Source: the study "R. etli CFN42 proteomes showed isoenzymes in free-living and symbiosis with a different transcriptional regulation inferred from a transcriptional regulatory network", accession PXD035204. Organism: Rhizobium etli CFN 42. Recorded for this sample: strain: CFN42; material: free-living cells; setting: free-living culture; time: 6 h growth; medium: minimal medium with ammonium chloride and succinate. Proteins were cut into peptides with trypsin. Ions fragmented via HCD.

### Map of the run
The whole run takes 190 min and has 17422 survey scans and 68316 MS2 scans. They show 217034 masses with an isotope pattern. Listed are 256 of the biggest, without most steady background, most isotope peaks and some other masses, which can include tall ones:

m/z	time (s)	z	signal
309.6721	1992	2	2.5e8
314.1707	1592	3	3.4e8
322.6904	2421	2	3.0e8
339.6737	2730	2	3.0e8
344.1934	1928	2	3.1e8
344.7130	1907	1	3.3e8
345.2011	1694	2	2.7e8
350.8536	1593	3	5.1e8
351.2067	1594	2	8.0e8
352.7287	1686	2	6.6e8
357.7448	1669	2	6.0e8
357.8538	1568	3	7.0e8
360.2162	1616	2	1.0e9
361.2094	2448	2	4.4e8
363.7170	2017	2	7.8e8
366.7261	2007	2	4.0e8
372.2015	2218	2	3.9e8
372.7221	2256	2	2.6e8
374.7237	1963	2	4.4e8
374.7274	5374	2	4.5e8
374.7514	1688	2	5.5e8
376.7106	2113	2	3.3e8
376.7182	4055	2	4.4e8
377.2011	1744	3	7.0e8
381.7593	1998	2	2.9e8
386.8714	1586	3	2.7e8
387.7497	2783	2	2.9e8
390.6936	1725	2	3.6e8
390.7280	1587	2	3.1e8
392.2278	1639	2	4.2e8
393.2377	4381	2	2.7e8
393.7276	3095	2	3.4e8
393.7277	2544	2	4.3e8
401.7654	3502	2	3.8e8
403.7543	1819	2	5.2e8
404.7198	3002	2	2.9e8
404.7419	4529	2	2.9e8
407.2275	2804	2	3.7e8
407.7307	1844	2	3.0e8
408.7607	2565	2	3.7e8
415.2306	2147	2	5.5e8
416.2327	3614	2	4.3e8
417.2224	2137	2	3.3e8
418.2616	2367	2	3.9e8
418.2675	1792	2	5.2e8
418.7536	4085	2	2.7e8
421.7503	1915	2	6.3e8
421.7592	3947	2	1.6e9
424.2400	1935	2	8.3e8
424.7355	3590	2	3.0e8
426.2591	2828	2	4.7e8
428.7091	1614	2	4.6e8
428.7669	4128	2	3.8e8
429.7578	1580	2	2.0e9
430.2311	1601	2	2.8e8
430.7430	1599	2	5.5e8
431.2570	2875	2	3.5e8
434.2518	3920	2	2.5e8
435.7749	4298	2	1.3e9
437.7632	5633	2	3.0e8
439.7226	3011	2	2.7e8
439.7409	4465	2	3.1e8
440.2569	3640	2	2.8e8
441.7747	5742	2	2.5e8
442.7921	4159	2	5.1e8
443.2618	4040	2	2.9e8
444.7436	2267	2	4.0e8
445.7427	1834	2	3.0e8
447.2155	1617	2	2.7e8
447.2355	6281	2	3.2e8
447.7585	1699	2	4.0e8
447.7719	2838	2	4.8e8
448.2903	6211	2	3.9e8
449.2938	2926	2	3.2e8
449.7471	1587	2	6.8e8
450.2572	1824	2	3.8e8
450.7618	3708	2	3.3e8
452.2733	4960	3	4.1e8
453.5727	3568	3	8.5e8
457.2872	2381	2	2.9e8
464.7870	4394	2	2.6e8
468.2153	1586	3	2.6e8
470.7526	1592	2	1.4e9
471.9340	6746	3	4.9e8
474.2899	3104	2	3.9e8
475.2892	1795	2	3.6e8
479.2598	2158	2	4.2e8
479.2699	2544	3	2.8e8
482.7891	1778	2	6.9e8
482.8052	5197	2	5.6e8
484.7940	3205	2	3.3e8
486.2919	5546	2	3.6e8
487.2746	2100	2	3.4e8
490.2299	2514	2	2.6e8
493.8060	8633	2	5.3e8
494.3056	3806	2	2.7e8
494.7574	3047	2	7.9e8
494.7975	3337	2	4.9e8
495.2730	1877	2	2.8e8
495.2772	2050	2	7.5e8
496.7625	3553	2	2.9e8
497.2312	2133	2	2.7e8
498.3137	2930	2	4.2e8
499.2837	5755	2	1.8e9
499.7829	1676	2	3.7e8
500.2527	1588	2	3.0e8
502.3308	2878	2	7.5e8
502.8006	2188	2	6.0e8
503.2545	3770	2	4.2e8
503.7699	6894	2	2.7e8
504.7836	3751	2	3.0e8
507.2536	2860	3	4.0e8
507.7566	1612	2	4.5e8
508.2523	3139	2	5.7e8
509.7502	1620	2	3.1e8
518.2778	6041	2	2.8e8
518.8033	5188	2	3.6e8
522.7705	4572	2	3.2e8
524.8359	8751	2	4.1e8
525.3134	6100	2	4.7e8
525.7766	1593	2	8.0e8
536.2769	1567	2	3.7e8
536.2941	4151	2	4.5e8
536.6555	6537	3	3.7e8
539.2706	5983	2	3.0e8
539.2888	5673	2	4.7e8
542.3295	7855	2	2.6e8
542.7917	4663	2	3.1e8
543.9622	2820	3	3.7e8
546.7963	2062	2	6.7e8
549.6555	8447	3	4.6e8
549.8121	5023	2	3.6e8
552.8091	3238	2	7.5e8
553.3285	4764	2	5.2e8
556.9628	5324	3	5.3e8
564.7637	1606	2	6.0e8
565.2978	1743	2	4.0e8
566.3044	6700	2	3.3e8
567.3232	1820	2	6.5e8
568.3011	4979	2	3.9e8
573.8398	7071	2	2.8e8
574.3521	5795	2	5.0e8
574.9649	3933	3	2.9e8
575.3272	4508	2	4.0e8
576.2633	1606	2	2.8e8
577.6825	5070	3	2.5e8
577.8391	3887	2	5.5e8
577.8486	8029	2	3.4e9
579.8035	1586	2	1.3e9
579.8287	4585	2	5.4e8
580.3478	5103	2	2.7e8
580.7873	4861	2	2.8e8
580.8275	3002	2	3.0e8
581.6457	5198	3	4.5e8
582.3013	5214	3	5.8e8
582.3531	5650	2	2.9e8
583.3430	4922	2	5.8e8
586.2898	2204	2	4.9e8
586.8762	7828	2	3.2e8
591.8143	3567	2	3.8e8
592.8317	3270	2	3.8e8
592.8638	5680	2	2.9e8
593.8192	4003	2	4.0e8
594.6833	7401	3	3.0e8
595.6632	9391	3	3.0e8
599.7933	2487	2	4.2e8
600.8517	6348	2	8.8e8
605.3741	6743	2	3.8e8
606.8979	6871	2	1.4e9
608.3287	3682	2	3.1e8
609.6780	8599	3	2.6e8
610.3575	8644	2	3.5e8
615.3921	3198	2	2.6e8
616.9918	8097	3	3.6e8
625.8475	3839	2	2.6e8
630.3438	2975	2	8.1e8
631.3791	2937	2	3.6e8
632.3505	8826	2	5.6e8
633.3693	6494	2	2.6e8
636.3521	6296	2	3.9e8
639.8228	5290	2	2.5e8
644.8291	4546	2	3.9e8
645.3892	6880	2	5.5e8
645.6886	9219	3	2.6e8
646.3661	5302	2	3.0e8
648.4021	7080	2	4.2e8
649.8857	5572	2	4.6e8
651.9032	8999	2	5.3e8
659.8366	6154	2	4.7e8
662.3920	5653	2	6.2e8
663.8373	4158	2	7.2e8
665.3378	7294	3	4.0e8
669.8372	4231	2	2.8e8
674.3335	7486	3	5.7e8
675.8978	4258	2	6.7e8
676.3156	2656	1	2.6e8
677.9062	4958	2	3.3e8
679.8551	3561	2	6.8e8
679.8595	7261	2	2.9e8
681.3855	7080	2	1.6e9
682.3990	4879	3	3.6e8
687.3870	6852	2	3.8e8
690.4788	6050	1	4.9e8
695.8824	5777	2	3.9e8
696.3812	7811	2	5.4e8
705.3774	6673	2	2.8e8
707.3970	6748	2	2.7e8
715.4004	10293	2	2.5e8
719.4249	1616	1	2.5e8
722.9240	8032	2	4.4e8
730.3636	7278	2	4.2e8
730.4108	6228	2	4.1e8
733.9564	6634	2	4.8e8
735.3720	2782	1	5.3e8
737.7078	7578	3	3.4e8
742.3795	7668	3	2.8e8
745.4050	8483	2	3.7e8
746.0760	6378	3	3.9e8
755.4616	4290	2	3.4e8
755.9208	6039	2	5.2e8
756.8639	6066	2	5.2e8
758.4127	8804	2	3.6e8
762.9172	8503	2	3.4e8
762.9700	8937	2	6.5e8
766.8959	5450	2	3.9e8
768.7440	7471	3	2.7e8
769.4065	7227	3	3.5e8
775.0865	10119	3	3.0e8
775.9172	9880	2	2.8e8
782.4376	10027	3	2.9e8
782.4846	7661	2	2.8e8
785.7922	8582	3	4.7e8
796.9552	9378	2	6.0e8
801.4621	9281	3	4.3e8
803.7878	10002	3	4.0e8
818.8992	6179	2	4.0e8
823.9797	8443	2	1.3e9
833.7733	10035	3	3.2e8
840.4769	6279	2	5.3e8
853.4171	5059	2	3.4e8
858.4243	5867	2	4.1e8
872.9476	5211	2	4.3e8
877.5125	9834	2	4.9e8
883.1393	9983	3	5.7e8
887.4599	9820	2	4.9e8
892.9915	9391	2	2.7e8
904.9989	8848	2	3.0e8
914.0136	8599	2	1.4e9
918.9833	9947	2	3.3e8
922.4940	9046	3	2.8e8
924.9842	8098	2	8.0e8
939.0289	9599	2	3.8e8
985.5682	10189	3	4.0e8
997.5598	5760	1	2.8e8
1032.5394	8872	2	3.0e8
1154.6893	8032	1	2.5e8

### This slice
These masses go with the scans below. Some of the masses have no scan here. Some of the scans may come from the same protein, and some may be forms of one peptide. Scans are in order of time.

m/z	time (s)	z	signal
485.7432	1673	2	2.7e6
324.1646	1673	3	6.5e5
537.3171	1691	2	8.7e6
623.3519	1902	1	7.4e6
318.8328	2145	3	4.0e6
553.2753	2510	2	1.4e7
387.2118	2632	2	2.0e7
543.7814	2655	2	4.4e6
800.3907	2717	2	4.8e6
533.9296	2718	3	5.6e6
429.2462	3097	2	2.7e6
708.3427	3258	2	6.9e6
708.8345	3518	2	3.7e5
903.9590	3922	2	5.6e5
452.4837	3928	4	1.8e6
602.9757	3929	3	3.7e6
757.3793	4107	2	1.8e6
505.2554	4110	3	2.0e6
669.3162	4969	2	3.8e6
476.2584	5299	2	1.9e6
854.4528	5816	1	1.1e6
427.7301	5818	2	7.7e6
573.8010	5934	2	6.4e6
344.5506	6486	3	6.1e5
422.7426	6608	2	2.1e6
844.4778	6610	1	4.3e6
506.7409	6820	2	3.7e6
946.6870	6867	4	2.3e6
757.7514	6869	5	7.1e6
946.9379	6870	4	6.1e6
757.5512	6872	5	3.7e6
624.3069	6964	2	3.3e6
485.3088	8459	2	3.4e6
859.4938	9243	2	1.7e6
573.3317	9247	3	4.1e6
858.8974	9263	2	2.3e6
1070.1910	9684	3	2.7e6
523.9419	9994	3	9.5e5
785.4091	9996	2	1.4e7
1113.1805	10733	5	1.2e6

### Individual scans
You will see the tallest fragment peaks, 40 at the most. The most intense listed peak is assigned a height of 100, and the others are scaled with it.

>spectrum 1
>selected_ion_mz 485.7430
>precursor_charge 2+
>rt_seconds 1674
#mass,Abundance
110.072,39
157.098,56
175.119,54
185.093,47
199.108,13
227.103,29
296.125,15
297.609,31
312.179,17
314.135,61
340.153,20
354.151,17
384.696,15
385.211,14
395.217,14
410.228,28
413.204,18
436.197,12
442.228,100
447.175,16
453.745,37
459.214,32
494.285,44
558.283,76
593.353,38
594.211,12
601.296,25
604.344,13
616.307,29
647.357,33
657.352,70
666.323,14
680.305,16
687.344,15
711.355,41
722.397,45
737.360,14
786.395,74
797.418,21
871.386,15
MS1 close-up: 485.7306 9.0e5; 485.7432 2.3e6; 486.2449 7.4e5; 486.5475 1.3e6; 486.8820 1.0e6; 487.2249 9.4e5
Peptide call: SPEVVM(ox)HR [99%]
Source protein: Regulator protein (RHE_CH00506, Q2KCW1)
Marked peaks: {"y1": 175.119, "y2": 312.179, "y3": 459.214, "y4": 558.283, "y5": 657.352, "y6": 786.395, "y7 2+": 442.228, "b2": 185.093, "b3": 314.135, "b4": 413.204, "y3-CH4SO": 395.217, "y4-CH4SO": 494.285, "y5-CH4SO": 593.353, "y6-CH4SO": 722.397, "y6-H2O 2+": 384.696, "y7-CH4SO 2+": 410.228, "b3-H2O": 296.125, "a2": 157.098, "a4": 385.211, "prec-CH4SO 2+": 453.745, "int PE-CO": 199.108, "int PE": 227.103, "Imm-H": 110.072}

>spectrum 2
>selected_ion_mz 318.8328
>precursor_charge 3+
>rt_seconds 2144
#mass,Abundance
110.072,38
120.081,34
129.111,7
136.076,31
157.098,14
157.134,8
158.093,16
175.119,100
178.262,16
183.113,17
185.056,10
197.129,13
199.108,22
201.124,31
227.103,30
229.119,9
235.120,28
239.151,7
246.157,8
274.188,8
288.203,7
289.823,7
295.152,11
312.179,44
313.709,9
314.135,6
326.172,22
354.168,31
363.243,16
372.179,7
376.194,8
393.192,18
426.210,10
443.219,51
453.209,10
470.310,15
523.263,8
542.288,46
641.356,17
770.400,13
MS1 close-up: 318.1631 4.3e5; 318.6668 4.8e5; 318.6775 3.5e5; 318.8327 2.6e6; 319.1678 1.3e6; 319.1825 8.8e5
Relative to scan 1, this peptide measures about 15.99 Da lighter. The peaks in common include that scan's b3, y1 and y2. Moved by the same mass: that scan's y3 to 443.219, y4 to 542.288, y5 to 641.356, y6 to 770.400.
Peptide call: SPEVVMHR [99%]
Source protein: Regulator protein (RHE_CH00506, Q2KCW1)
Marked peaks: {"y1": 175.119, "y2": 312.179, "y3": 443.219, "y4": 542.288, "y5": 641.356, "y6": 770.400, "y7 3+": 289.823, "b3": 314.135, "y1-NH3": 158.093, "y2-NH3": 295.152, "a2": 157.098, "int PE-CO": 199.108, "int EV-CO": 201.124, "int PE": 227.103, "int EV": 229.119, "int PEV": 326.172, "Imm-H": 110.072}

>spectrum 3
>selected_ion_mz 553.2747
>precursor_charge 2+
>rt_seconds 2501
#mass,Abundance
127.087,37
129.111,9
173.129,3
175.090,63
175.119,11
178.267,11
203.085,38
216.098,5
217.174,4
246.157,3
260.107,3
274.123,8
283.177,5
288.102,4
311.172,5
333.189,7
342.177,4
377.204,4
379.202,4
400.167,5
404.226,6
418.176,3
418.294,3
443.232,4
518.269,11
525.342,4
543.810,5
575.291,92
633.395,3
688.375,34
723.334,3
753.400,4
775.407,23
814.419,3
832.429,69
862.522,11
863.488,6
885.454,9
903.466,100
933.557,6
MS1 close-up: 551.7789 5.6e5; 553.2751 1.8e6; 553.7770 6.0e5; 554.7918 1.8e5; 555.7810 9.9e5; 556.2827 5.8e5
Peptide call: AMAGSIGNASAR [99%]
Source protein: Probable septum site-determining protein MinC (minC, Q2JZU2)
Marked peaks: {"y1": 175.119, "y2": 246.157, "y3": 333.189, "y4": 404.226, "y5": 518.269, "y6": 575.291, "y7": 688.375, "y8": 775.407, "y9": 832.429, "y10": 903.466, "b2": 203.085, "b3": 274.123, "b5": 418.176, "y8-H2O 2+": 379.202, "y9-H2O": 814.419, "y10-H2O": 885.454, "y10-H2O 2+": 443.232, "b5-H2O": 400.167, "a2": 175.090, "int AGS": 216.098, "int MAG": 260.107}

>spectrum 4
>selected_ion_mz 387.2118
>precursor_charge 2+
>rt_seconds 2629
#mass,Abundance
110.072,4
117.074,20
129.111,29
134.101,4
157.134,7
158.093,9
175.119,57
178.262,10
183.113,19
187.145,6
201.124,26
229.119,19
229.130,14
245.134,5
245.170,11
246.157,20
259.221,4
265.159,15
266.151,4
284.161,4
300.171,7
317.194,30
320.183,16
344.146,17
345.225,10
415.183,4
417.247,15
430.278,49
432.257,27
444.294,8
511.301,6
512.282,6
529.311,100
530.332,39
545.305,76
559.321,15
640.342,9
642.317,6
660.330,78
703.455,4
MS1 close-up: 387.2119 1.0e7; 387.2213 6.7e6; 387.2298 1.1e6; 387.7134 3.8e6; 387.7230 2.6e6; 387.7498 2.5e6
Peptide call: LDDIAAR [50%]; or LDDLAAR [50%]
Source protein: Probable septum site-determining protein MinC (minC, Q2JZU2)
Marked peaks (top candidate): {"y1": 175.119, "y2": 246.157, "y3": 317.194, "y4": 430.278, "y5": 545.305, "y6": 660.330, "b2": 229.119, "b3": 344.146, "y1-NH3": 158.093, "y2-NH3": 229.130, "y3-NH3": 300.171, "y6-H2O": 642.317, "a2": 201.124, "int DDIA": 415.183}

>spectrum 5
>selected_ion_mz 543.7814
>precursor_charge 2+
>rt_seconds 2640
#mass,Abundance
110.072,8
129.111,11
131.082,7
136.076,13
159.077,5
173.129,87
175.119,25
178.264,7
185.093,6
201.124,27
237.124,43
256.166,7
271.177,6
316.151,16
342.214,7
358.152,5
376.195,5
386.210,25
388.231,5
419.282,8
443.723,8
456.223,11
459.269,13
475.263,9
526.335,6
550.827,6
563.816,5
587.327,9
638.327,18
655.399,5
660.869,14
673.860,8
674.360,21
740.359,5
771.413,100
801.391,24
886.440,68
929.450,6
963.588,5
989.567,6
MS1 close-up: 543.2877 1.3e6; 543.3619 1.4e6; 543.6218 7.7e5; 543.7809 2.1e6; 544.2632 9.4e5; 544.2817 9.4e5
Peptide call: TVDPSQAVNR [99%]
Source protein: Probable peptide ABC transporter, substrate-binding protein (RHE_CH00175, Q2KDT6)
Marked peaks: {"y1": 175.119, "y3": 388.231, "y4": 459.269, "y5": 587.327, "y6": 674.360, "y7": 771.413, "y7 2+": 386.210, "y8": 886.440, "y8 2+": 443.723, "b2": 201.124, "b3": 316.151, "a2": 173.129, "int PS": 185.093}

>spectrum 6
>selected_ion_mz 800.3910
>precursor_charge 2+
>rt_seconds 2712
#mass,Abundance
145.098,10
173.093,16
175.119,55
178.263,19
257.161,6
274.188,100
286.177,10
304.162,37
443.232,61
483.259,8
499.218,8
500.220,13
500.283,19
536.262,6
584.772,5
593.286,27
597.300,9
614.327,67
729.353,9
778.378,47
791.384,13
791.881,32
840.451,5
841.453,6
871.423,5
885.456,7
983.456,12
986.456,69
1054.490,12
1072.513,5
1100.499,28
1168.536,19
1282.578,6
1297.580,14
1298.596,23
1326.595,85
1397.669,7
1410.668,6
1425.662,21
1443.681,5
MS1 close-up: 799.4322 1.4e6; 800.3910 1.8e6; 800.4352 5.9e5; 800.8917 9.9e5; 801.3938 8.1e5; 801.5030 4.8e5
Peptide call: TALENADRDNPEVR [99%]
Source protein: Regulator protein (RHE_CH00506, Q2KCW1)
Marked peaks: {"y1": 175.119, "y2": 274.188, "y4": 500.283, "y5": 614.327, "y6": 729.353, "y7": 885.456, "y7 2+": 443.232, "y9 2+": 536.262, "y10 2+": 593.286, "b2": 173.093, "b3": 286.177, "b8": 871.423, "b9": 986.456, "b10": 1100.499, "b12": 1326.595, "b13": 1425.662, "y2-NH3": 257.161, "y4-NH3": 483.259, "y5-NH3": 597.300, "y8-NH3": 983.456, "y9-NH3": 1054.490, "y10-NH3": 1168.536, "y10-NH3 2+": 584.772, "y11-NH3": 1297.580, "y12-NH3": 1410.668, "a2": 145.098, "a12": 1298.596, "a13": 1397.669, "prec-H2O 2+": 791.384, "prec-NH3 2+": 791.881}

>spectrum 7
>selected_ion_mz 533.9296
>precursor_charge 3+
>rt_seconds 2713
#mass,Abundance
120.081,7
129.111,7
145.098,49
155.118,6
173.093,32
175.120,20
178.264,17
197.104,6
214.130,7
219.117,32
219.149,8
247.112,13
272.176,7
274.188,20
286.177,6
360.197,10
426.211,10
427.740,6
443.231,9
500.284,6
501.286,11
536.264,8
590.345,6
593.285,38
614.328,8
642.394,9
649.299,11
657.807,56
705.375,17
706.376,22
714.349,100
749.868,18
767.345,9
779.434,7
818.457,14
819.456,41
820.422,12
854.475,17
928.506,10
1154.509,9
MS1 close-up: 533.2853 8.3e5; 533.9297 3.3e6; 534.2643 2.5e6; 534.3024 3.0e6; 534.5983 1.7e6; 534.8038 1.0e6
Same neutral mass as scan 6, at another charge and at about the same time. The peaks in common include scan 6's b3, y1, y2, y4, y5, y7 2+, y9 2+ and y10 2+.
Peptide call: TALENADRDNPEVR [99%]
Source protein: Regulator protein (RHE_CH00506, Q2KCW1)
Marked peaks: {"y1": 175.120, "y2": 274.188, "y4": 500.284, "y5": 614.328, "y7 2+": 443.231, "y9 2+": 536.264, "y10 2+": 593.285, "y11 2+": 657.807, "y12 2+": 714.349, "y13 2+": 749.868, "b2": 173.093, "b3": 286.177, "y11-NH3 2+": 649.299, "a2": 145.098}

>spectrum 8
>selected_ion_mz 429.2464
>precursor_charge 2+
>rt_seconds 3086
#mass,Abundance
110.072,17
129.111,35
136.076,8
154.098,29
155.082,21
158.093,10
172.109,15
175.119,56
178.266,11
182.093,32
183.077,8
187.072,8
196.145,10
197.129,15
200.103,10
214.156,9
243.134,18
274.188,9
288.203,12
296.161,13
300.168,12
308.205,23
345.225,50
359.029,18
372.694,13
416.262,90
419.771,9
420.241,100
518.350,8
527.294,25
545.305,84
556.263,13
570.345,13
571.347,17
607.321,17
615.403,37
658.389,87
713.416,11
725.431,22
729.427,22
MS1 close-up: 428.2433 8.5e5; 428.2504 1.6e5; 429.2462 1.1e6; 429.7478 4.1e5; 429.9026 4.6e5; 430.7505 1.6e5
Peptide call: QALEAGLR [99%]
Source protein: Regulator protein (RHE_CH00506, Q2KCW1)
Marked peaks: {"y1": 175.119, "y2": 288.203, "y3": 345.225, "y4": 416.262, "y5": 545.305, "y6": 658.389, "y7": 729.427, "b2": 200.103, "y1-NH3": 158.093, "y5-H2O": 527.294, "b2-H2O": 182.093, "b2-NH3": 183.077, "b3-NH3": 296.161, "a2": 172.109, "prec-H2O 2+": 420.241, "int LE": 243.134}

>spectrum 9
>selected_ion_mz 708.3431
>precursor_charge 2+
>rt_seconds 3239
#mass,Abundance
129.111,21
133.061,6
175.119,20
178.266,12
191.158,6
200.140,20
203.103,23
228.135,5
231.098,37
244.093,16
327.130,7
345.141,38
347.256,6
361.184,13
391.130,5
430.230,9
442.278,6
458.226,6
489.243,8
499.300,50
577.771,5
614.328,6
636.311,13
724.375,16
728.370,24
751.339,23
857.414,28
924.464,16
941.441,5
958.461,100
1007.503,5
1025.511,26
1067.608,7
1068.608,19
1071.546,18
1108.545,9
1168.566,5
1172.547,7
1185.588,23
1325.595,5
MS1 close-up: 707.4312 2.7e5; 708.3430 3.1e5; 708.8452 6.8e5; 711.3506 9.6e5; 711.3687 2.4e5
Peptide call: TENITENDGPAVR [99%]
Source protein: Regulator protein (RHE_CH00506, Q2KCW1)
Marked peaks: {"y1": 175.119, "y4": 442.278, "y5": 499.300, "y6": 614.328, "y7": 728.370, "y8": 857.414, "y9": 958.461, "y10": 1071.546, "y11": 1185.588, "b2": 231.098, "b3": 345.141, "b4": 458.226, "y9-NH3": 941.441, "y11-NH3": 1168.566, "b3-H2O": 327.130, "a2": 203.103, "a4": 430.230, "int NI-CO": 200.140, "int NI": 228.135, "int EN": 244.093}

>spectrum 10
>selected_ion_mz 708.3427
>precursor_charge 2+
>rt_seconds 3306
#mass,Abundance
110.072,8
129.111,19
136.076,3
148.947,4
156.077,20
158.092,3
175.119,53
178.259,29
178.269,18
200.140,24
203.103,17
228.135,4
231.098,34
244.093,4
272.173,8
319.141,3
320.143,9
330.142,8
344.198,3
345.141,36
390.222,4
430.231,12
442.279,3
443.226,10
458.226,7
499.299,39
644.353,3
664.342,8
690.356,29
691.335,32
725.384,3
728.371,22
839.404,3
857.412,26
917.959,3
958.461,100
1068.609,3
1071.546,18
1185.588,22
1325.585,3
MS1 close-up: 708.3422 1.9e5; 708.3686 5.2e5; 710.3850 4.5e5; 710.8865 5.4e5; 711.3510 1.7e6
Same precursor as scan 9. Recurring here: that scan's y1, y4, y5, y7, y8, y9, y10 and y11.
Peptide call: TENITENDGPAVR [99%]
Source protein: Regulator protein (RHE_CH00506, Q2KCW1)
Marked peaks: {"y1": 175.119, "y4": 442.279, "y5": 499.299, "y7": 728.371, "y8": 857.412, "y9": 958.461, "y10": 1071.546, "y11": 1185.588, "b2": 231.098, "b3": 345.141, "b4": 458.226, "y1-NH3": 158.092, "y8-H2O": 839.404, "a2": 203.103, "a4": 430.231, "int NI-CO": 200.140, "int NI": 228.135, "int EN": 244.093}

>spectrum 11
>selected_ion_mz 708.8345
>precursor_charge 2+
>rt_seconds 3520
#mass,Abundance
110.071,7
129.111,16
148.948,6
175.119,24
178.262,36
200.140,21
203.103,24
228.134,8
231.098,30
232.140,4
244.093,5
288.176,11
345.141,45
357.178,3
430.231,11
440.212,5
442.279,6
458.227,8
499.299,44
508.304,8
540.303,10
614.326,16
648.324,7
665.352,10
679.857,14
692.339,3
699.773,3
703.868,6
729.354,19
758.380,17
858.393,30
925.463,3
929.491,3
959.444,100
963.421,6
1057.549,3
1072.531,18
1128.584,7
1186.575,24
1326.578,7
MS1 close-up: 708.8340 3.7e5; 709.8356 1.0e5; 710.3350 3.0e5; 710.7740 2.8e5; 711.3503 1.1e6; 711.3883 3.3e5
Against scan 9, the neutral mass is about 0.98 Da heavier. Recurring here: scan 9's b2, b3, b4, y1, y4, y5 and y6. Shifted by that mass: scan 9's y7 to 729.354, y8 to 858.393, y9 to 959.444, y10 to 1072.531, y11 to 1186.575.
Peptide call: TENITEN(deam)DGPAVR [99%]
Source protein: Regulator protein (RHE_CH00506, Q2KCW1)
Marked peaks: {"y1": 175.119, "y4": 442.279, "y5": 499.299, "y6": 614.326, "y7": 729.354, "y8": 858.393, "y9": 959.444, "y10": 1072.531, "y11": 1186.575, "b2": 231.098, "b3": 345.141, "b4": 458.227, "b4-H2O": 440.212, "a2": 203.103, "a4": 430.231, "int NI-CO": 200.140, "int NI": 228.134, "int EN": 244.093, "int ENI": 357.178}

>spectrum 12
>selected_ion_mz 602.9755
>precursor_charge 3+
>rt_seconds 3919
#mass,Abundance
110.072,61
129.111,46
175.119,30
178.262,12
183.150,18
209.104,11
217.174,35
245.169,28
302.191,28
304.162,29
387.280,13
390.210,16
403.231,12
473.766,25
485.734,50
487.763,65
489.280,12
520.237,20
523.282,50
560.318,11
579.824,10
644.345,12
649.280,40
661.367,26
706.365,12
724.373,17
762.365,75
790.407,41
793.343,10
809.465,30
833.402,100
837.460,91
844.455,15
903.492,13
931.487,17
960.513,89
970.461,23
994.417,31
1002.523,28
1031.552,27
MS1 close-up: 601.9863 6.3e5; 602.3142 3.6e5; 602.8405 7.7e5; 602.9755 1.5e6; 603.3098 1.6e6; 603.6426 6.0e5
Peptide call: HRLESTIHAIESEER [99%]
Source protein: Regulator protein (RHE_CH00506, Q2KCW1)
Marked peaks: {"y1": 175.119, "y2": 304.162, "y4": 520.237, "y5": 649.280, "y6": 762.365, "y7": 833.402, "y8": 970.461, "y8 2+": 485.734, "b6": 724.373, "b7": 837.460, "b8 2+": 487.763, "b9 2+": 523.282, "b10 2+": 579.824, "b11 2+": 644.345, "b6-H2O": 706.365, "a7": 809.465, "int HA": 209.104, "Imm-H": 110.072}

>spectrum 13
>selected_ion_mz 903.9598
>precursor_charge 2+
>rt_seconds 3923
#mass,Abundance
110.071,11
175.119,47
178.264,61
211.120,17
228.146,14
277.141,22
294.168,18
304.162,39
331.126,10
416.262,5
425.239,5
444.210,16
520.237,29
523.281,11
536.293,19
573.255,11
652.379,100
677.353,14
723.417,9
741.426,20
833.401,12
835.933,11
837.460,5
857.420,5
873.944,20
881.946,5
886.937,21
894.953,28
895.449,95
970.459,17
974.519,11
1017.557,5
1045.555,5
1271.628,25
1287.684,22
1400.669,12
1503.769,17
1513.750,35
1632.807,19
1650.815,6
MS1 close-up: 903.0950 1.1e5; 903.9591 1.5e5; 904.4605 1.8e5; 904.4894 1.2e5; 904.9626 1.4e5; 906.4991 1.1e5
The same neutral mass as scan 12, in a different charge state and at about the same time. Recurring here: scan 12's b7, b9 2+, y1, y2, y4, y7 and y8.
Peptide call: HRLESTIHAIESEER [99%]
Source protein: Regulator protein (RHE_CH00506, Q2KCW1)
Marked peaks: {"y1": 175.119, "y2": 304.162, "y4": 520.237, "y7": 833.401, "y8": 970.459, "y11": 1271.628, "y12": 1400.669, "y13": 1513.750, "b2": 294.168, "b4": 536.293, "b7": 837.460, "b8": 974.519, "b9": 1045.555, "b9 2+": 523.281, "b11": 1287.684, "b13": 1503.769, "b14": 1632.807, "b2-NH3": 277.141, "a9": 1017.557, "prec-H2O 2+": 894.953, "prec-NH3 2+": 895.449, "Imm-H": 110.071}

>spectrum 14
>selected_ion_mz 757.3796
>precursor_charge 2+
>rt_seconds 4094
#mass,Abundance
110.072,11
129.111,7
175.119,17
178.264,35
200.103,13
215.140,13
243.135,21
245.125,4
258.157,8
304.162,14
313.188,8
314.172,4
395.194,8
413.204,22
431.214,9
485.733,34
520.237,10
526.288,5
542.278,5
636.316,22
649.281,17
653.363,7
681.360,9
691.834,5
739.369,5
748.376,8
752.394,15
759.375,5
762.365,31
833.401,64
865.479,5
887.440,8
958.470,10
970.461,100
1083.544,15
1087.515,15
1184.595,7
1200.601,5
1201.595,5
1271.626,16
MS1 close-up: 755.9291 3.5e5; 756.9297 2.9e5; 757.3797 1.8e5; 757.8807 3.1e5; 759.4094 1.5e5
Compared with scan 12, this peptide measures about 293.16 Da lighter. Recurring here: that scan's y1, y2, y4, y5, y6, y7, y8 and y8 2+. Shifted by that mass: that scan's b6 to 431.214 (b4 here).
Peptide call: LESTIHAIESEER [99%]
Source protein: Regulator protein (RHE_CH00506, Q2KCW1)
Marked peaks: {"y1": 175.119, "y2": 304.162, "y4": 520.237, "y5": 649.281, "y6": 762.365, "y7": 833.401, "y8": 970.461, "y8 2+": 485.733, "y9": 1083.544, "y9 2+": 542.278, "y10": 1184.595, "y11": 1271.626, "y11 2+": 636.316, "b2": 243.135, "b4": 431.214, "b6": 681.360, "b7": 752.394, "b8": 865.479, "y12-H2O 2+": 691.834, "b4-H2O": 413.204, "b5-H2O": 526.288, "a2": 215.140, "a6": 653.363, "prec-H2O 2+": 748.376, "int AIE": 314.172, "Imm-H": 110.072}

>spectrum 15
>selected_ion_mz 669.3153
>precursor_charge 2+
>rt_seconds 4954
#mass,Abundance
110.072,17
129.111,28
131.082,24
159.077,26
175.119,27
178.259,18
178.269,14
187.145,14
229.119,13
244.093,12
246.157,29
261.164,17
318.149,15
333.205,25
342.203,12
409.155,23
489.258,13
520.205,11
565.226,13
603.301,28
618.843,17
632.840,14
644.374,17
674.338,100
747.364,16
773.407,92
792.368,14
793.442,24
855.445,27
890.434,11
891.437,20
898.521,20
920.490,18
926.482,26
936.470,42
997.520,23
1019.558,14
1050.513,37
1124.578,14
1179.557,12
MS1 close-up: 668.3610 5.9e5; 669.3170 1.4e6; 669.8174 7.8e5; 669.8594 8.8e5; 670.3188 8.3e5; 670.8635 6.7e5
Peptide call: SAENYVANWQR [99%]
Source protein: Probable acetyltransferase protein (RHE_CH02702, Q2K6R3)
Marked peaks: {"y1": 175.119, "y3": 489.258, "y4": 603.301, "y5": 674.338, "y6": 773.407, "y7": 936.470, "y8": 1050.513, "y9": 1179.557, "b2": 159.077, "b5": 565.226, "a2": 131.082, "int EN": 244.093}

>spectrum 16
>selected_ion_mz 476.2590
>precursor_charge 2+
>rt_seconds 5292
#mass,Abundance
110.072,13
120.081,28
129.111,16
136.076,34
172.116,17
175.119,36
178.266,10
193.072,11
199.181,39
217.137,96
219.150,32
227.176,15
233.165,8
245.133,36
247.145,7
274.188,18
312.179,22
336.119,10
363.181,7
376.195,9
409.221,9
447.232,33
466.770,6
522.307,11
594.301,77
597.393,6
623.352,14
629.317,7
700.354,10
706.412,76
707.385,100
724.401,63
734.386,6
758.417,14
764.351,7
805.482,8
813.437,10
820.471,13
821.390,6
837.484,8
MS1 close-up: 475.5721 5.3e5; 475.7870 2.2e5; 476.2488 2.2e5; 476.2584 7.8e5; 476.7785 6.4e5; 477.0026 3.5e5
Peptide call: MIIFASNR [99%]
Source protein: Probable peptide ABC transporter, substrate-binding protein (RHE_CH00175, Q2KDT6)
Marked peaks: {"y1": 175.119, "y3": 376.195, "y4": 447.232, "y5": 594.301, "y6": 707.385, "y7": 820.471, "b2": 245.133, "a2": 217.137, "Imm-F": 120.081}
Probable second peptide in the scan: LLTTIAYR (2+, m/z 475.79): b2 227.176, y3 409.221, y4 522.307, y5 623.352, y6 724.401, y7 837.484

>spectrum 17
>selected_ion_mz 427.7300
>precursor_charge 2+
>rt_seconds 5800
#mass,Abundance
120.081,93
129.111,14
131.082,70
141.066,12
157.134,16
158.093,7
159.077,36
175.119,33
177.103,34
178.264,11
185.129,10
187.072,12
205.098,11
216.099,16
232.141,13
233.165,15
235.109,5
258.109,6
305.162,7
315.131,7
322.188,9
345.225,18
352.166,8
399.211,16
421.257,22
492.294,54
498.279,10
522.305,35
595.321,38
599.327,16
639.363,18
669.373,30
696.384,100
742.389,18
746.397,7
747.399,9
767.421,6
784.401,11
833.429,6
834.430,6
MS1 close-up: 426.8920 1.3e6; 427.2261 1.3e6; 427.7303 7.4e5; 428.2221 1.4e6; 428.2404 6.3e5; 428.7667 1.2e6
Peptide call: SAGFFLGR [99%]
Source protein: Probable septum site-determining protein MinC (minC, Q2JZU2)
Marked peaks: {"y1": 175.119, "y2": 232.141, "y3": 345.225, "y4": 492.294, "y5": 639.363, "y6": 696.384, "y7": 767.421, "b2": 159.077, "b3": 216.099, "y1-NH3": 158.093, "b2-H2O": 141.066, "a2": 131.082, "int GF-CO": 177.103, "int GF": 205.098, "int GFF": 352.166, "Imm-F": 120.081}

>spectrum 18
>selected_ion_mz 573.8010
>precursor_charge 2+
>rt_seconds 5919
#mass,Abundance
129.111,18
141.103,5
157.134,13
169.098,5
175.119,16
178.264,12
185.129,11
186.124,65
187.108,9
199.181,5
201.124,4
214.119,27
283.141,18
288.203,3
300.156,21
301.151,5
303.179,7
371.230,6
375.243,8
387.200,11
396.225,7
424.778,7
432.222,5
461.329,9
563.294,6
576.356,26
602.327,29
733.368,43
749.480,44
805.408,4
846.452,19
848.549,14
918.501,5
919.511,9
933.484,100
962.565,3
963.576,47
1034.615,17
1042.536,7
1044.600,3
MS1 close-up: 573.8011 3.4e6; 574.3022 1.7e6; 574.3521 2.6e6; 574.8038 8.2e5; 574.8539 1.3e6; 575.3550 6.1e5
Peptide call: NVSIMGIEGAR [99%]
Source protein: Probable septum site-determining protein MinC (minC, Q2JZU2)
Marked peaks: {"y1": 175.119, "y3": 303.179, "y4": 432.222, "y6": 602.327, "y7": 733.368, "y8": 846.452, "y9": 933.484, "b2": 214.119, "b3": 301.151, "b3-H2O": 283.141, "b4-H2O": 396.225, "a2": 186.124, "int VS-H2O": 169.098, "int VS": 187.108, "int SI": 201.124, "int GIE": 300.156}

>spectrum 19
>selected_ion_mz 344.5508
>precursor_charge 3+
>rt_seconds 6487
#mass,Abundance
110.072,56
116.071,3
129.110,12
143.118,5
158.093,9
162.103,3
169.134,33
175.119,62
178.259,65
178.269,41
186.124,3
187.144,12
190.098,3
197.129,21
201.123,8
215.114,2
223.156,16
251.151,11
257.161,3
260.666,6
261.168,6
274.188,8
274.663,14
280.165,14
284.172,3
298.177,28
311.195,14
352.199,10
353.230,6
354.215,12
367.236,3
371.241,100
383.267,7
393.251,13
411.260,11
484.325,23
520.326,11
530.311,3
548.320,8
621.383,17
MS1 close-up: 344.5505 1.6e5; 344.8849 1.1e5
Peptide call: no reliable match

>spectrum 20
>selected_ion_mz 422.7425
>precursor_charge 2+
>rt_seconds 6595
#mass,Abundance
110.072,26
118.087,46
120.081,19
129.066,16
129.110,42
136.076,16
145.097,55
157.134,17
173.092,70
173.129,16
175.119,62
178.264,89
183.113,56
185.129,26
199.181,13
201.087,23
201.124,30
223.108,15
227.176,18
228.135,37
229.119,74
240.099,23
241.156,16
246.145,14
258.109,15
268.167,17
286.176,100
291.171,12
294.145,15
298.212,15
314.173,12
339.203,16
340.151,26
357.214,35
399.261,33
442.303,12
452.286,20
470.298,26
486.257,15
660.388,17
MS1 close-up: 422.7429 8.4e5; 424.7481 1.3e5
Peptide call: TALLAEQV [99%]
Source protein: Cytochrome O ubiquinol oxidase, subunit I protein (cyoB, Q2K024)
Marked peaks: {"y1": 118.087, "y2": 246.145, "b2": 173.092, "b3": 286.176, "b4": 399.261, "b5": 470.298, "y2-H2O": 228.135, "y2-NH3": 229.119, "b3-H2O": 268.167, "b5-H2O": 452.286, "a2": 145.097, "a5": 442.303, "int ALL": 298.212, "int LAE": 314.173}

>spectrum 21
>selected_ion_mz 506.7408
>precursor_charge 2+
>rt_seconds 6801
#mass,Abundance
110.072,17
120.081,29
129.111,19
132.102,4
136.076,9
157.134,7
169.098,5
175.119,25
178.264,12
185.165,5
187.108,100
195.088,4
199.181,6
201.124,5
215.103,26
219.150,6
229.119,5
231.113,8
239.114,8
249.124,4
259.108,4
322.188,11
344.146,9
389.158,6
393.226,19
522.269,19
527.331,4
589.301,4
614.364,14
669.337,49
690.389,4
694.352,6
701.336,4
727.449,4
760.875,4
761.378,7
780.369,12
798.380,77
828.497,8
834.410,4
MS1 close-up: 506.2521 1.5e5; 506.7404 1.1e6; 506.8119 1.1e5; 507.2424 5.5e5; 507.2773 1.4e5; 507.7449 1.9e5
Peptide call: DVEFEAFR [99%]
Source protein: Probable peptide ABC transporter, substrate-binding protein (RHE_CH00175, Q2KDT6)
Marked peaks: {"y1": 175.119, "y2": 322.188, "y3": 393.226, "y4": 522.269, "y5": 669.337, "y6": 798.380, "b2": 215.103, "b3": 344.146, "y6-H2O": 780.369, "a2": 187.108, "int VE-CO": 201.124, "int VE": 229.119, "Imm-F": 120.081}

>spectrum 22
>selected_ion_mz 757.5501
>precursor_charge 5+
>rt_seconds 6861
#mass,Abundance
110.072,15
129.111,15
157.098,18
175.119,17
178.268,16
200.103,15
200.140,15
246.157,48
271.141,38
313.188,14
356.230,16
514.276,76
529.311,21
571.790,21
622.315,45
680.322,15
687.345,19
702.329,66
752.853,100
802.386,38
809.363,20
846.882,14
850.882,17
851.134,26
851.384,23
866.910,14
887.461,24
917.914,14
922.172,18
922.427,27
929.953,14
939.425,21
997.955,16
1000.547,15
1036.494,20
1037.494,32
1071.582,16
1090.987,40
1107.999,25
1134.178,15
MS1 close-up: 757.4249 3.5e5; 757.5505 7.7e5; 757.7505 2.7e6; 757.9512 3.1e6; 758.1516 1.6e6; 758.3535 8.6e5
Peptide call: VGNLTMTNHPVHMHGYDFEVTC(cam)TDGGWVRPEAR [90%]
Source protein: Copper-containing oxidase protein (RHE_CH02519, Q2K791)
Marked peaks: {"y1": 175.119, "y2": 246.157, "y9 2+": 514.276, "y10 2+": 571.790, "y11 2+": 622.315, "y12 2+": 702.329, "y13 2+": 752.853, "y14 2+": 802.386, "y15 2+": 866.910, "y17 2+": 997.955, "y19 2+": 1107.999, "y24 3+": 939.425, "y29 3+": 1134.178, "b2": 157.098, "b3": 271.141, "b19 2+": 1090.987, "Imm-H": 110.072}
Probable second peptide in the scan: AQLMALTVTPNEAR (2+, m/z 757.90): b2 200.103, b3 313.188, y6 687.345, y8 887.461, y9 1000.547, y10 1071.582

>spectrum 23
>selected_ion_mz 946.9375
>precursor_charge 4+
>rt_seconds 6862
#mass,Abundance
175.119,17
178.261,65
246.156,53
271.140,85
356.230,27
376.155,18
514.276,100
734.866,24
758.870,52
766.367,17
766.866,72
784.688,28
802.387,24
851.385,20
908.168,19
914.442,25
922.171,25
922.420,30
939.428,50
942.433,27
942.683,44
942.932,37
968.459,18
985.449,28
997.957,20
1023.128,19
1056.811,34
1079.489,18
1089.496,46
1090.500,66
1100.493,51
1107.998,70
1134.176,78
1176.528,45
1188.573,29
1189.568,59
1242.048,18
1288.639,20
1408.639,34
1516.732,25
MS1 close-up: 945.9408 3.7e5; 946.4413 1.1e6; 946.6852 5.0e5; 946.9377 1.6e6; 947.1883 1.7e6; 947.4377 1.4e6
Peptide call: VGNLTMTNHPVHMHGYDFEVTC(cam)TDGGWVRPEAR as its M+1 isotope [90%]
Source protein: Copper-containing oxidase protein (RHE_CH02519, Q2K791)
Marked peaks: {"y1": 175.119, "y2": 246.156, "y9 2+": 514.276, "y14 2+": 802.387, "y17 2+": 997.957, "y18 2+": 1079.489, "y19 2+": 1107.998, "y20 2+": 1176.528, "y20 3+": 784.688, "y21 2+": 1242.048, "y24 2+": 1408.639, "y24 3+": 939.428, "y26 3+": 1023.128, "y27 3+": 1056.811, "y28 3+": 1100.493, "y29 3+": 1134.176, "b3": 271.140, "b9": 968.459, "prec-NH3 4+": 942.433, "prec-NH3 4+ M+1": 942.683, "prec-NH3 4+ M+2": 942.932}

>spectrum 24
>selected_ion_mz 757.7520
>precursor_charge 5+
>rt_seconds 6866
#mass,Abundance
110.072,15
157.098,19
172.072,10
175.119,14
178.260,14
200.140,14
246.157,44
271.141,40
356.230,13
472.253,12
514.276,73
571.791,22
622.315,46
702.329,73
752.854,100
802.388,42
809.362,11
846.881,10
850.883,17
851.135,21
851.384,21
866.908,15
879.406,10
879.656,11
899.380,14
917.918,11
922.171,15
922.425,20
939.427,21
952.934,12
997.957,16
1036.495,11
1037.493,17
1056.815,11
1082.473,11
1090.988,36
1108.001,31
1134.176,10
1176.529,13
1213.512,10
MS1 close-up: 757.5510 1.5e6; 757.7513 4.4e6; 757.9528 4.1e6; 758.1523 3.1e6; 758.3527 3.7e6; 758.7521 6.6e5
Peptide call: VGNLTMTNHPVHMHGYDFEVTC(cam)TDGGWVRPEAR as its M+1 isotope [99%]
Source protein: Copper-containing oxidase protein (RHE_CH02519, Q2K791)
Marked peaks: {"y1": 175.119, "y2": 246.157, "y4": 472.253, "y9 2+": 514.276, "y10 2+": 571.791, "y11 2+": 622.315, "y12 2+": 702.329, "y13 2+": 752.854, "y14 2+": 802.388, "y15 2+": 866.908, "y17 2+": 997.957, "y19 2+": 1108.001, "y20 2+": 1176.529, "y24 3+": 939.427, "y27 3+": 1056.815, "y29 3+": 1134.176, "b2": 157.098, "b3": 271.141, "b17 2+": 952.934, "b19 2+": 1090.988, "b19-NH3 2+": 1082.473, "int GN": 172.072, "Imm-H": 110.072}

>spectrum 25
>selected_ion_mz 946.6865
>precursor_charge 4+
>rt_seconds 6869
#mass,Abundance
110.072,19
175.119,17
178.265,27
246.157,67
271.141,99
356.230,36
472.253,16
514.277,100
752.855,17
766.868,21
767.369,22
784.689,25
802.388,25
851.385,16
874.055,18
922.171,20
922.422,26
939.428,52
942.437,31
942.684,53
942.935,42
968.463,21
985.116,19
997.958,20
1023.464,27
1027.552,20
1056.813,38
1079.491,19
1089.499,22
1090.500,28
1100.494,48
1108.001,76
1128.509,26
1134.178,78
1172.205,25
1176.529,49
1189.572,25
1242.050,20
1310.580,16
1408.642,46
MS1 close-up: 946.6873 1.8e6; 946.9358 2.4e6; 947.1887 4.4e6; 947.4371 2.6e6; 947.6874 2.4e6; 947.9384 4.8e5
Same neutral mass as scan 22, at another charge and at about the same time. Recurring here: scan 22's y2, y9 2+, y13 2+, y14 2+, y17 2+, y19 2+, y24 3+ and y29 3+.
Peptide call: VGNLTMTNHPVHMHGYDFEVTC(cam)TDGGWVRPEAR [99%]
Source protein: Copper-containing oxidase protein (RHE_CH02519, Q2K791)
Marked peaks: {"y1": 175.119, "y2": 246.157, "y4": 472.253, "y9": 1027.552, "y9 2+": 514.277, "y13 2+": 752.855, "y14 2+": 802.388, "y17 2+": 997.958, "y18 2+": 1079.491, "y19 2+": 1108.001, "y20 2+": 1176.529, "y20 3+": 784.689, "y21 2+": 1242.050, "y22 2+": 1310.580, "y22 3+": 874.055, "y24 2+": 1408.642, "y24 3+": 939.428, "y25 3+": 985.116, "y27 3+": 1056.813, "y28 3+": 1100.494, "y29 3+": 1134.178, "b3": 271.141, "b9": 968.463, "prec-NH3 4+": 942.437, "Imm-H": 110.072, "prec-NH3 4+ M+1": 942.684, "prec-NH3 4+ M+2": 942.935}

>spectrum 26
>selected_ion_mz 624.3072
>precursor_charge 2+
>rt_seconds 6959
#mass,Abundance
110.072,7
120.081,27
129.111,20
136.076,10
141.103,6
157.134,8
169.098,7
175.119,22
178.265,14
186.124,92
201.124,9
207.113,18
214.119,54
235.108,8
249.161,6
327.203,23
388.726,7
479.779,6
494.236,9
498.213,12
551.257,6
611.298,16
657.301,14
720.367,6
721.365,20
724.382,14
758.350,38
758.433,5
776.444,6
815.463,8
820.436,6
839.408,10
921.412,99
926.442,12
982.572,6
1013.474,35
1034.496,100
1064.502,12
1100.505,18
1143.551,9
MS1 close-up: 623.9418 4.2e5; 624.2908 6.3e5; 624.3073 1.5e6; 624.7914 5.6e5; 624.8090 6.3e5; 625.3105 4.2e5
Peptide call: NVIYTYFGDR [99%]
Source protein: Probable peptide ABC transporter, substrate-binding protein (RHE_CH00175, Q2KDT6)
Marked peaks: {"y1": 175.119, "y4": 494.236, "y5": 657.301, "y6": 758.350, "y7": 921.412, "y8": 1034.496, "b2": 214.119, "b3": 327.203, "a2": 186.124, "Imm-F": 120.081, "Imm-Y": 136.076}
Probable second peptide in the scan: FSSSDLLC(cam)YR (2+, m/z 624.29): b2 235.108, y3 498.213, y4 611.298, y5 724.382, y6 839.408, y7 926.442, y8 1013.474, y9 1100.505

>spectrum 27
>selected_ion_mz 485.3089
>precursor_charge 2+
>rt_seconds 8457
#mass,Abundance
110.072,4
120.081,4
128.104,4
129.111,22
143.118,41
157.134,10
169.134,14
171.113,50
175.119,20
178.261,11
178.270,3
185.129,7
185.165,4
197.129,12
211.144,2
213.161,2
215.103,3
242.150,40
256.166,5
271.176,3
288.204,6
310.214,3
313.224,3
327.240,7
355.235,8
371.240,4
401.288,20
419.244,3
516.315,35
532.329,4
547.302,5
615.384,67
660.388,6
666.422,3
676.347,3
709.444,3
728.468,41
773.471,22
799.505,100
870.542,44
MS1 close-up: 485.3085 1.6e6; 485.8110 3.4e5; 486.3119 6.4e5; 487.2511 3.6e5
Peptide call: VAALVDLLR [99%]
Source protein: Hypothetical conserved protein (RHE_CH01243, Q2KAT8)
Marked peaks: {"y1": 175.119, "y2": 288.204, "y3": 401.288, "y4": 516.315, "y5": 615.384, "y6": 728.468, "y7": 799.505, "y8": 870.542, "b2": 171.113, "b3": 242.150, "b4": 355.235, "y2-NH3": 271.176, "a2": 143.118, "a4": 327.240, "int AL-CO": 157.134, "int AL": 185.129, "int LV-CO": 185.165, "int LV": 213.161, "int VD": 215.103, "int AAL": 256.166}

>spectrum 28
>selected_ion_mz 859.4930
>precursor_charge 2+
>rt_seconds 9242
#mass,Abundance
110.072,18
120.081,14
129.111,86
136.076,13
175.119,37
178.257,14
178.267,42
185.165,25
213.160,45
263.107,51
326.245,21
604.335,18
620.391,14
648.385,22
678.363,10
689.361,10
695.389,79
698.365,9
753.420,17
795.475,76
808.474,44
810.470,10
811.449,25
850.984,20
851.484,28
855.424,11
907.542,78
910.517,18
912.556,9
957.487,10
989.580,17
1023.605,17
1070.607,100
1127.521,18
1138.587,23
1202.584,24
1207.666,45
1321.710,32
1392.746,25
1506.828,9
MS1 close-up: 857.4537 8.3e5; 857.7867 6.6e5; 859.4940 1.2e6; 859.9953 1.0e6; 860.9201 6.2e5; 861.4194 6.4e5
Peptide call: VLLANHYVIPLFYR [99%]
Source protein: Probable peptide ABC transporter, substrate-binding protein (RHE_CH00175, Q2KDT6)
Marked peaks: {"y1": 175.119, "y5": 695.389, "y6": 808.474, "y7": 907.542, "y8": 1070.607, "y9": 1207.666, "y9 2+": 604.335, "y10": 1321.710, "y11": 1392.746, "y12 2+": 753.420, "b2": 213.160, "b3": 326.245, "b6": 648.385, "b7": 811.449, "b8": 910.517, "b9": 1023.605, "y5-NH3": 678.363, "a2": 185.165, "a6": 620.391, "prec-NH3 2+": 850.984, "Imm-H": 110.072, "Imm-F": 120.081, "Imm-Y": 136.076, "prec-NH3 2+ M+1": 851.484}

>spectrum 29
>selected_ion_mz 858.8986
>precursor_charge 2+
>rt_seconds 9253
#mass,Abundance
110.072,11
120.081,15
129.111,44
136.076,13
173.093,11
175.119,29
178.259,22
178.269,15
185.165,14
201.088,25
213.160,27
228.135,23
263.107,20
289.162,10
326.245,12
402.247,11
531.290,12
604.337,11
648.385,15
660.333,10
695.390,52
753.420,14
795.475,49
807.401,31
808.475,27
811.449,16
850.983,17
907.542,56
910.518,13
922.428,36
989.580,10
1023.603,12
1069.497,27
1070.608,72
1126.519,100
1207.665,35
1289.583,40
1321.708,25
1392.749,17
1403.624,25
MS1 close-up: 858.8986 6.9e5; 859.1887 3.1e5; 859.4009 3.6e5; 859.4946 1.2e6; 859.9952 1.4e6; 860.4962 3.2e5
Peptide call: EALNYGFDFEELNR [99%]
Source protein: Probable peptide ABC transporter, substrate-binding protein (RHE_CH00175, Q2KDT6)
Marked peaks: {"y1": 175.119, "y2": 289.162, "y3": 402.247, "y4": 531.290, "y5": 660.333, "y6": 807.401, "y7": 922.428, "y8": 1069.497, "y9": 1126.519, "y10": 1289.583, "y11": 1403.624, "b2": 201.088, "a2": 173.093, "Imm-F": 120.081, "Imm-Y": 136.076}
Probable second peptide in the scan: VLLANHYVIPLFYR (2+, m/z 859.49): b2 213.160, b3 326.245, b6 648.385, y5 695.390, y6 808.475, b7 811.449, y7 907.542, b8 910.518, b9 1023.603, y8 1070.608, y9 1207.665, y10 1321.708, y11 1392.749

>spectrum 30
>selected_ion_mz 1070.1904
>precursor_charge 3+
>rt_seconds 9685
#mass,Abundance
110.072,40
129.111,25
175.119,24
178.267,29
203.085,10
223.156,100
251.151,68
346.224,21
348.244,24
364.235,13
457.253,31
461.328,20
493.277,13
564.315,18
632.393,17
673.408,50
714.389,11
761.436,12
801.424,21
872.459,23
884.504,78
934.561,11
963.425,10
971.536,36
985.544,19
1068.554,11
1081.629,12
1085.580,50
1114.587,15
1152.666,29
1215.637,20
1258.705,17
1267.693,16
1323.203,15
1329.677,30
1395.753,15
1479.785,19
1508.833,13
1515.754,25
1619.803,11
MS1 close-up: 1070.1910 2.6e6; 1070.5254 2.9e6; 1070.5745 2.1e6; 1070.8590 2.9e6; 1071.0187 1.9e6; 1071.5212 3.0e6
Peptide call: TVAFN(deam)SYKRIDSYFWNTELASSGLPQGR [85%]; or another sequence or form [15%]
Source protein: Probable peptide ABC transporter, substrate-binding protein (RHE_CH00175, Q2KDT6)
Marked peaks: {"y1": 175.119, "y4": 457.253, "y7": 714.389, "y8": 801.424, "y9": 872.459, "y10": 985.544, "y10 2+": 493.277, "y11": 1114.587, "y12": 1215.637, "y13": 1329.677, "y14": 1515.754, "b9": 1068.554}

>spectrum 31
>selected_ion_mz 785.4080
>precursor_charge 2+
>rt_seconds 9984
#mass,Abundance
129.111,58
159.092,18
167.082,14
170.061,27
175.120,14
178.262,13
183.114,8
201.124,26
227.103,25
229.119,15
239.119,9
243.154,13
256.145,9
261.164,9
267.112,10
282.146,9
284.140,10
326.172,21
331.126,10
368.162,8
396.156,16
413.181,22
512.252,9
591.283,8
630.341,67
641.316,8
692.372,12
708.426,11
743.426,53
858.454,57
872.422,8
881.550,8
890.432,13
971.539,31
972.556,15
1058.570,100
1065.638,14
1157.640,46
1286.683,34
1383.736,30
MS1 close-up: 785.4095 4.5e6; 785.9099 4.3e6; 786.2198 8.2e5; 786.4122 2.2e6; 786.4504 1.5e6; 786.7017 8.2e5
Peptide call: WPEVSIDIPVGAMR [99%]
Source protein: Copper-containing oxidase protein (RHE_CH02519, Q2K791)
Marked peaks: {"y1": 175.120, "y6": 630.341, "y7": 743.426, "y8": 858.454, "y9": 971.539, "y10": 1058.570, "y11": 1157.640, "y12": 1286.683, "y13": 1383.736, "y13 2+": 692.372, "b2": 284.140, "b3": 413.181, "b4": 512.252, "a2": 256.145, "int SI-H2O": 183.114, "int SI": 201.124, "int PE": 227.103, "int EV": 229.119, "int PEV": 326.172, "int PEVSID": 641.316, "Imm-W": 159.092}

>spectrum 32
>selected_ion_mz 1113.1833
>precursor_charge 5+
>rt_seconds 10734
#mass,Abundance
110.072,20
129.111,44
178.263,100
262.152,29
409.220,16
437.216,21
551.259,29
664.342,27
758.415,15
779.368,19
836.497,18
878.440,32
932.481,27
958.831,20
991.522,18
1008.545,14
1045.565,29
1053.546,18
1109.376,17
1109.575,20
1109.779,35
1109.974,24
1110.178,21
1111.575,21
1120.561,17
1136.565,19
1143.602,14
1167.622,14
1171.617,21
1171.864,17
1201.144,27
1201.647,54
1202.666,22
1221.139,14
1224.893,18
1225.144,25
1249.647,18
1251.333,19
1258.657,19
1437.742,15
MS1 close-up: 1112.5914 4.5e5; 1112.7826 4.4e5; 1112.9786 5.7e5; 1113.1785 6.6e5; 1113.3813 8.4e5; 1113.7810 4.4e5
Peptide call: unassigned

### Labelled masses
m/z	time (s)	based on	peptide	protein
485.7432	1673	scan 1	SPEVVM(ox)HR	Regulator protein (Q2KCW1)
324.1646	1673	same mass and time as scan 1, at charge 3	SPEVVM(ox)HR	Regulator protein (Q2KCW1)
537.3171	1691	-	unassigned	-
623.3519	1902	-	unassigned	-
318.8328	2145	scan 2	SPEVVMHR	Regulator protein (Q2KCW1)
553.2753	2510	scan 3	AMAGSIGNASAR	minC
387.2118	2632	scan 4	LDDIAAR (I or L uncertain)	minC
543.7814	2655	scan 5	TVDPSQAVNR	Probable peptide ABC transporter, substrate-binding protein (Q2KDT6)
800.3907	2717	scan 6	TALENADRDNPEVR	Regulator protein (Q2KCW1)
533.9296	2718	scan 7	TALENADRDNPEVR	Regulator protein (Q2KCW1)
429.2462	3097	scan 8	QALEAGLR	Regulator protein (Q2KCW1)
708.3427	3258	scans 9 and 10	TENITENDGPAVR	Regulator protein (Q2KCW1)
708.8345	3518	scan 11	TENITEN(deam)DGPAVR	Regulator protein (Q2KCW1)
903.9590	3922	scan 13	HRLESTIHAIESEER	Regulator protein (Q2KCW1)
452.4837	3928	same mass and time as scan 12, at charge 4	HRLESTIHAIESEER	Regulator protein (Q2KCW1)
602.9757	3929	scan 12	HRLESTIHAIESEER	Regulator protein (Q2KCW1)
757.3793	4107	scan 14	LESTIHAIESEER	Regulator protein (Q2KCW1)
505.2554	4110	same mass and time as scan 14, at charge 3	LESTIHAIESEER	Regulator protein (Q2KCW1)
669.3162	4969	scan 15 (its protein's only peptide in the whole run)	SAENYVANWQR	Probable acetyltransferase protein (Q2K6R3) (rests on one peptide)
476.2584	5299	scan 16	MIIFASNR	Probable peptide ABC transporter, substrate-binding protein (Q2KDT6)
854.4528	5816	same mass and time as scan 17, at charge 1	SAGFFLGR	minC
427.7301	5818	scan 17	SAGFFLGR	minC
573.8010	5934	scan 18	NVSIMGIEGAR	minC
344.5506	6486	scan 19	unassigned	-
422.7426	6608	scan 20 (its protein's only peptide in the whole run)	TALLAEQV	cyoB (rests on one peptide)
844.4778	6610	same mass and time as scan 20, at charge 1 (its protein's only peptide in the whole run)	TALLAEQV	cyoB (rests on one peptide)
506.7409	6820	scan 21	DVEFEAFR	Probable peptide ABC transporter, substrate-binding protein (Q2KDT6)
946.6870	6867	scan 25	VGNLTMTNHPVHMHGYDFEVTC(cam)TDGGWVRPEAR	Copper-containing oxidase protein (Q2K791)
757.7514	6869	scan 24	VGNLTMTNHPVHMHGYDFEVTC(cam)TDGGWVRPEAR as its M+1 isotope	Copper-containing oxidase protein (Q2K791)
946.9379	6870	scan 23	VGNLTMTNHPVHMHGYDFEVTC(cam)TDGGWVRPEAR as its M+1 isotope	Copper-containing oxidase protein (Q2K791)
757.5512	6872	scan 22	VGNLTMTNHPVHMHGYDFEVTC(cam)TDGGWVRPEAR	Copper-containing oxidase protein (Q2K791)
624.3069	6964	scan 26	NVIYTYFGDR	Probable peptide ABC transporter, substrate-binding protein (Q2KDT6)
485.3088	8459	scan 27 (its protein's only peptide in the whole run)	VAALVDLLR	Hypothetical conserved protein (Q2KAT8) (rests on one peptide)
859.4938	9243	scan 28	VLLANHYVIPLFYR	Probable peptide ABC transporter, substrate-binding protein (Q2KDT6)
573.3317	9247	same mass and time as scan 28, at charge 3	VLLANHYVIPLFYR	Probable peptide ABC transporter, substrate-binding protein (Q2KDT6)
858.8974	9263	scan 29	EALNYGFDFEELNR	Probable peptide ABC transporter, substrate-binding protein (Q2KDT6)
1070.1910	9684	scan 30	TVAFN(deam)SYKRIDSYFWNTELASSGLPQGR	Probable peptide ABC transporter, substrate-binding protein (Q2KDT6)
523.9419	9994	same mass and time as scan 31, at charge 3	WPEVSIDIPVGAMR	Copper-containing oxidase protein (Q2K791)
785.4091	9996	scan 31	WPEVSIDIPVGAMR	Copper-containing oxidase protein (Q2K791)
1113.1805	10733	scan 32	unassigned	-

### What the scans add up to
- Scans 1, 2, 6, 7, 8, 9, 10, 11, 12, 13 and 14: 6 peptides of Regulator protein (RHE_CH00506, Q2KCW1). These scans cover residues 22-35, 44-51, 66-80, 128-135 and 292-304 of its 417 residues.
- Scans 3, 4, 17 and 18: 4 peptides of Probable septum site-determining protein MinC (minC, Q2JZU2). These scans cover residues 36-50, 77-87 and 183-194 of its 241 residues.
- Scans 5, 16, 21, 26, 28, 29 and 30: 7 peptides of Probable peptide ABC transporter, substrate-binding protein (RHE_CH00175, Q2KDT6). These scans cover residues 262-279, 342-383, 480-489, 543-550 and 563-576 of its 610 residues.
- Scans 22, 23, 24, 25 and 31: 2 peptides of Copper-containing oxidase protein (RHE_CH02519, Q2K791). These scans cover residues 229-275 of its 423 residues.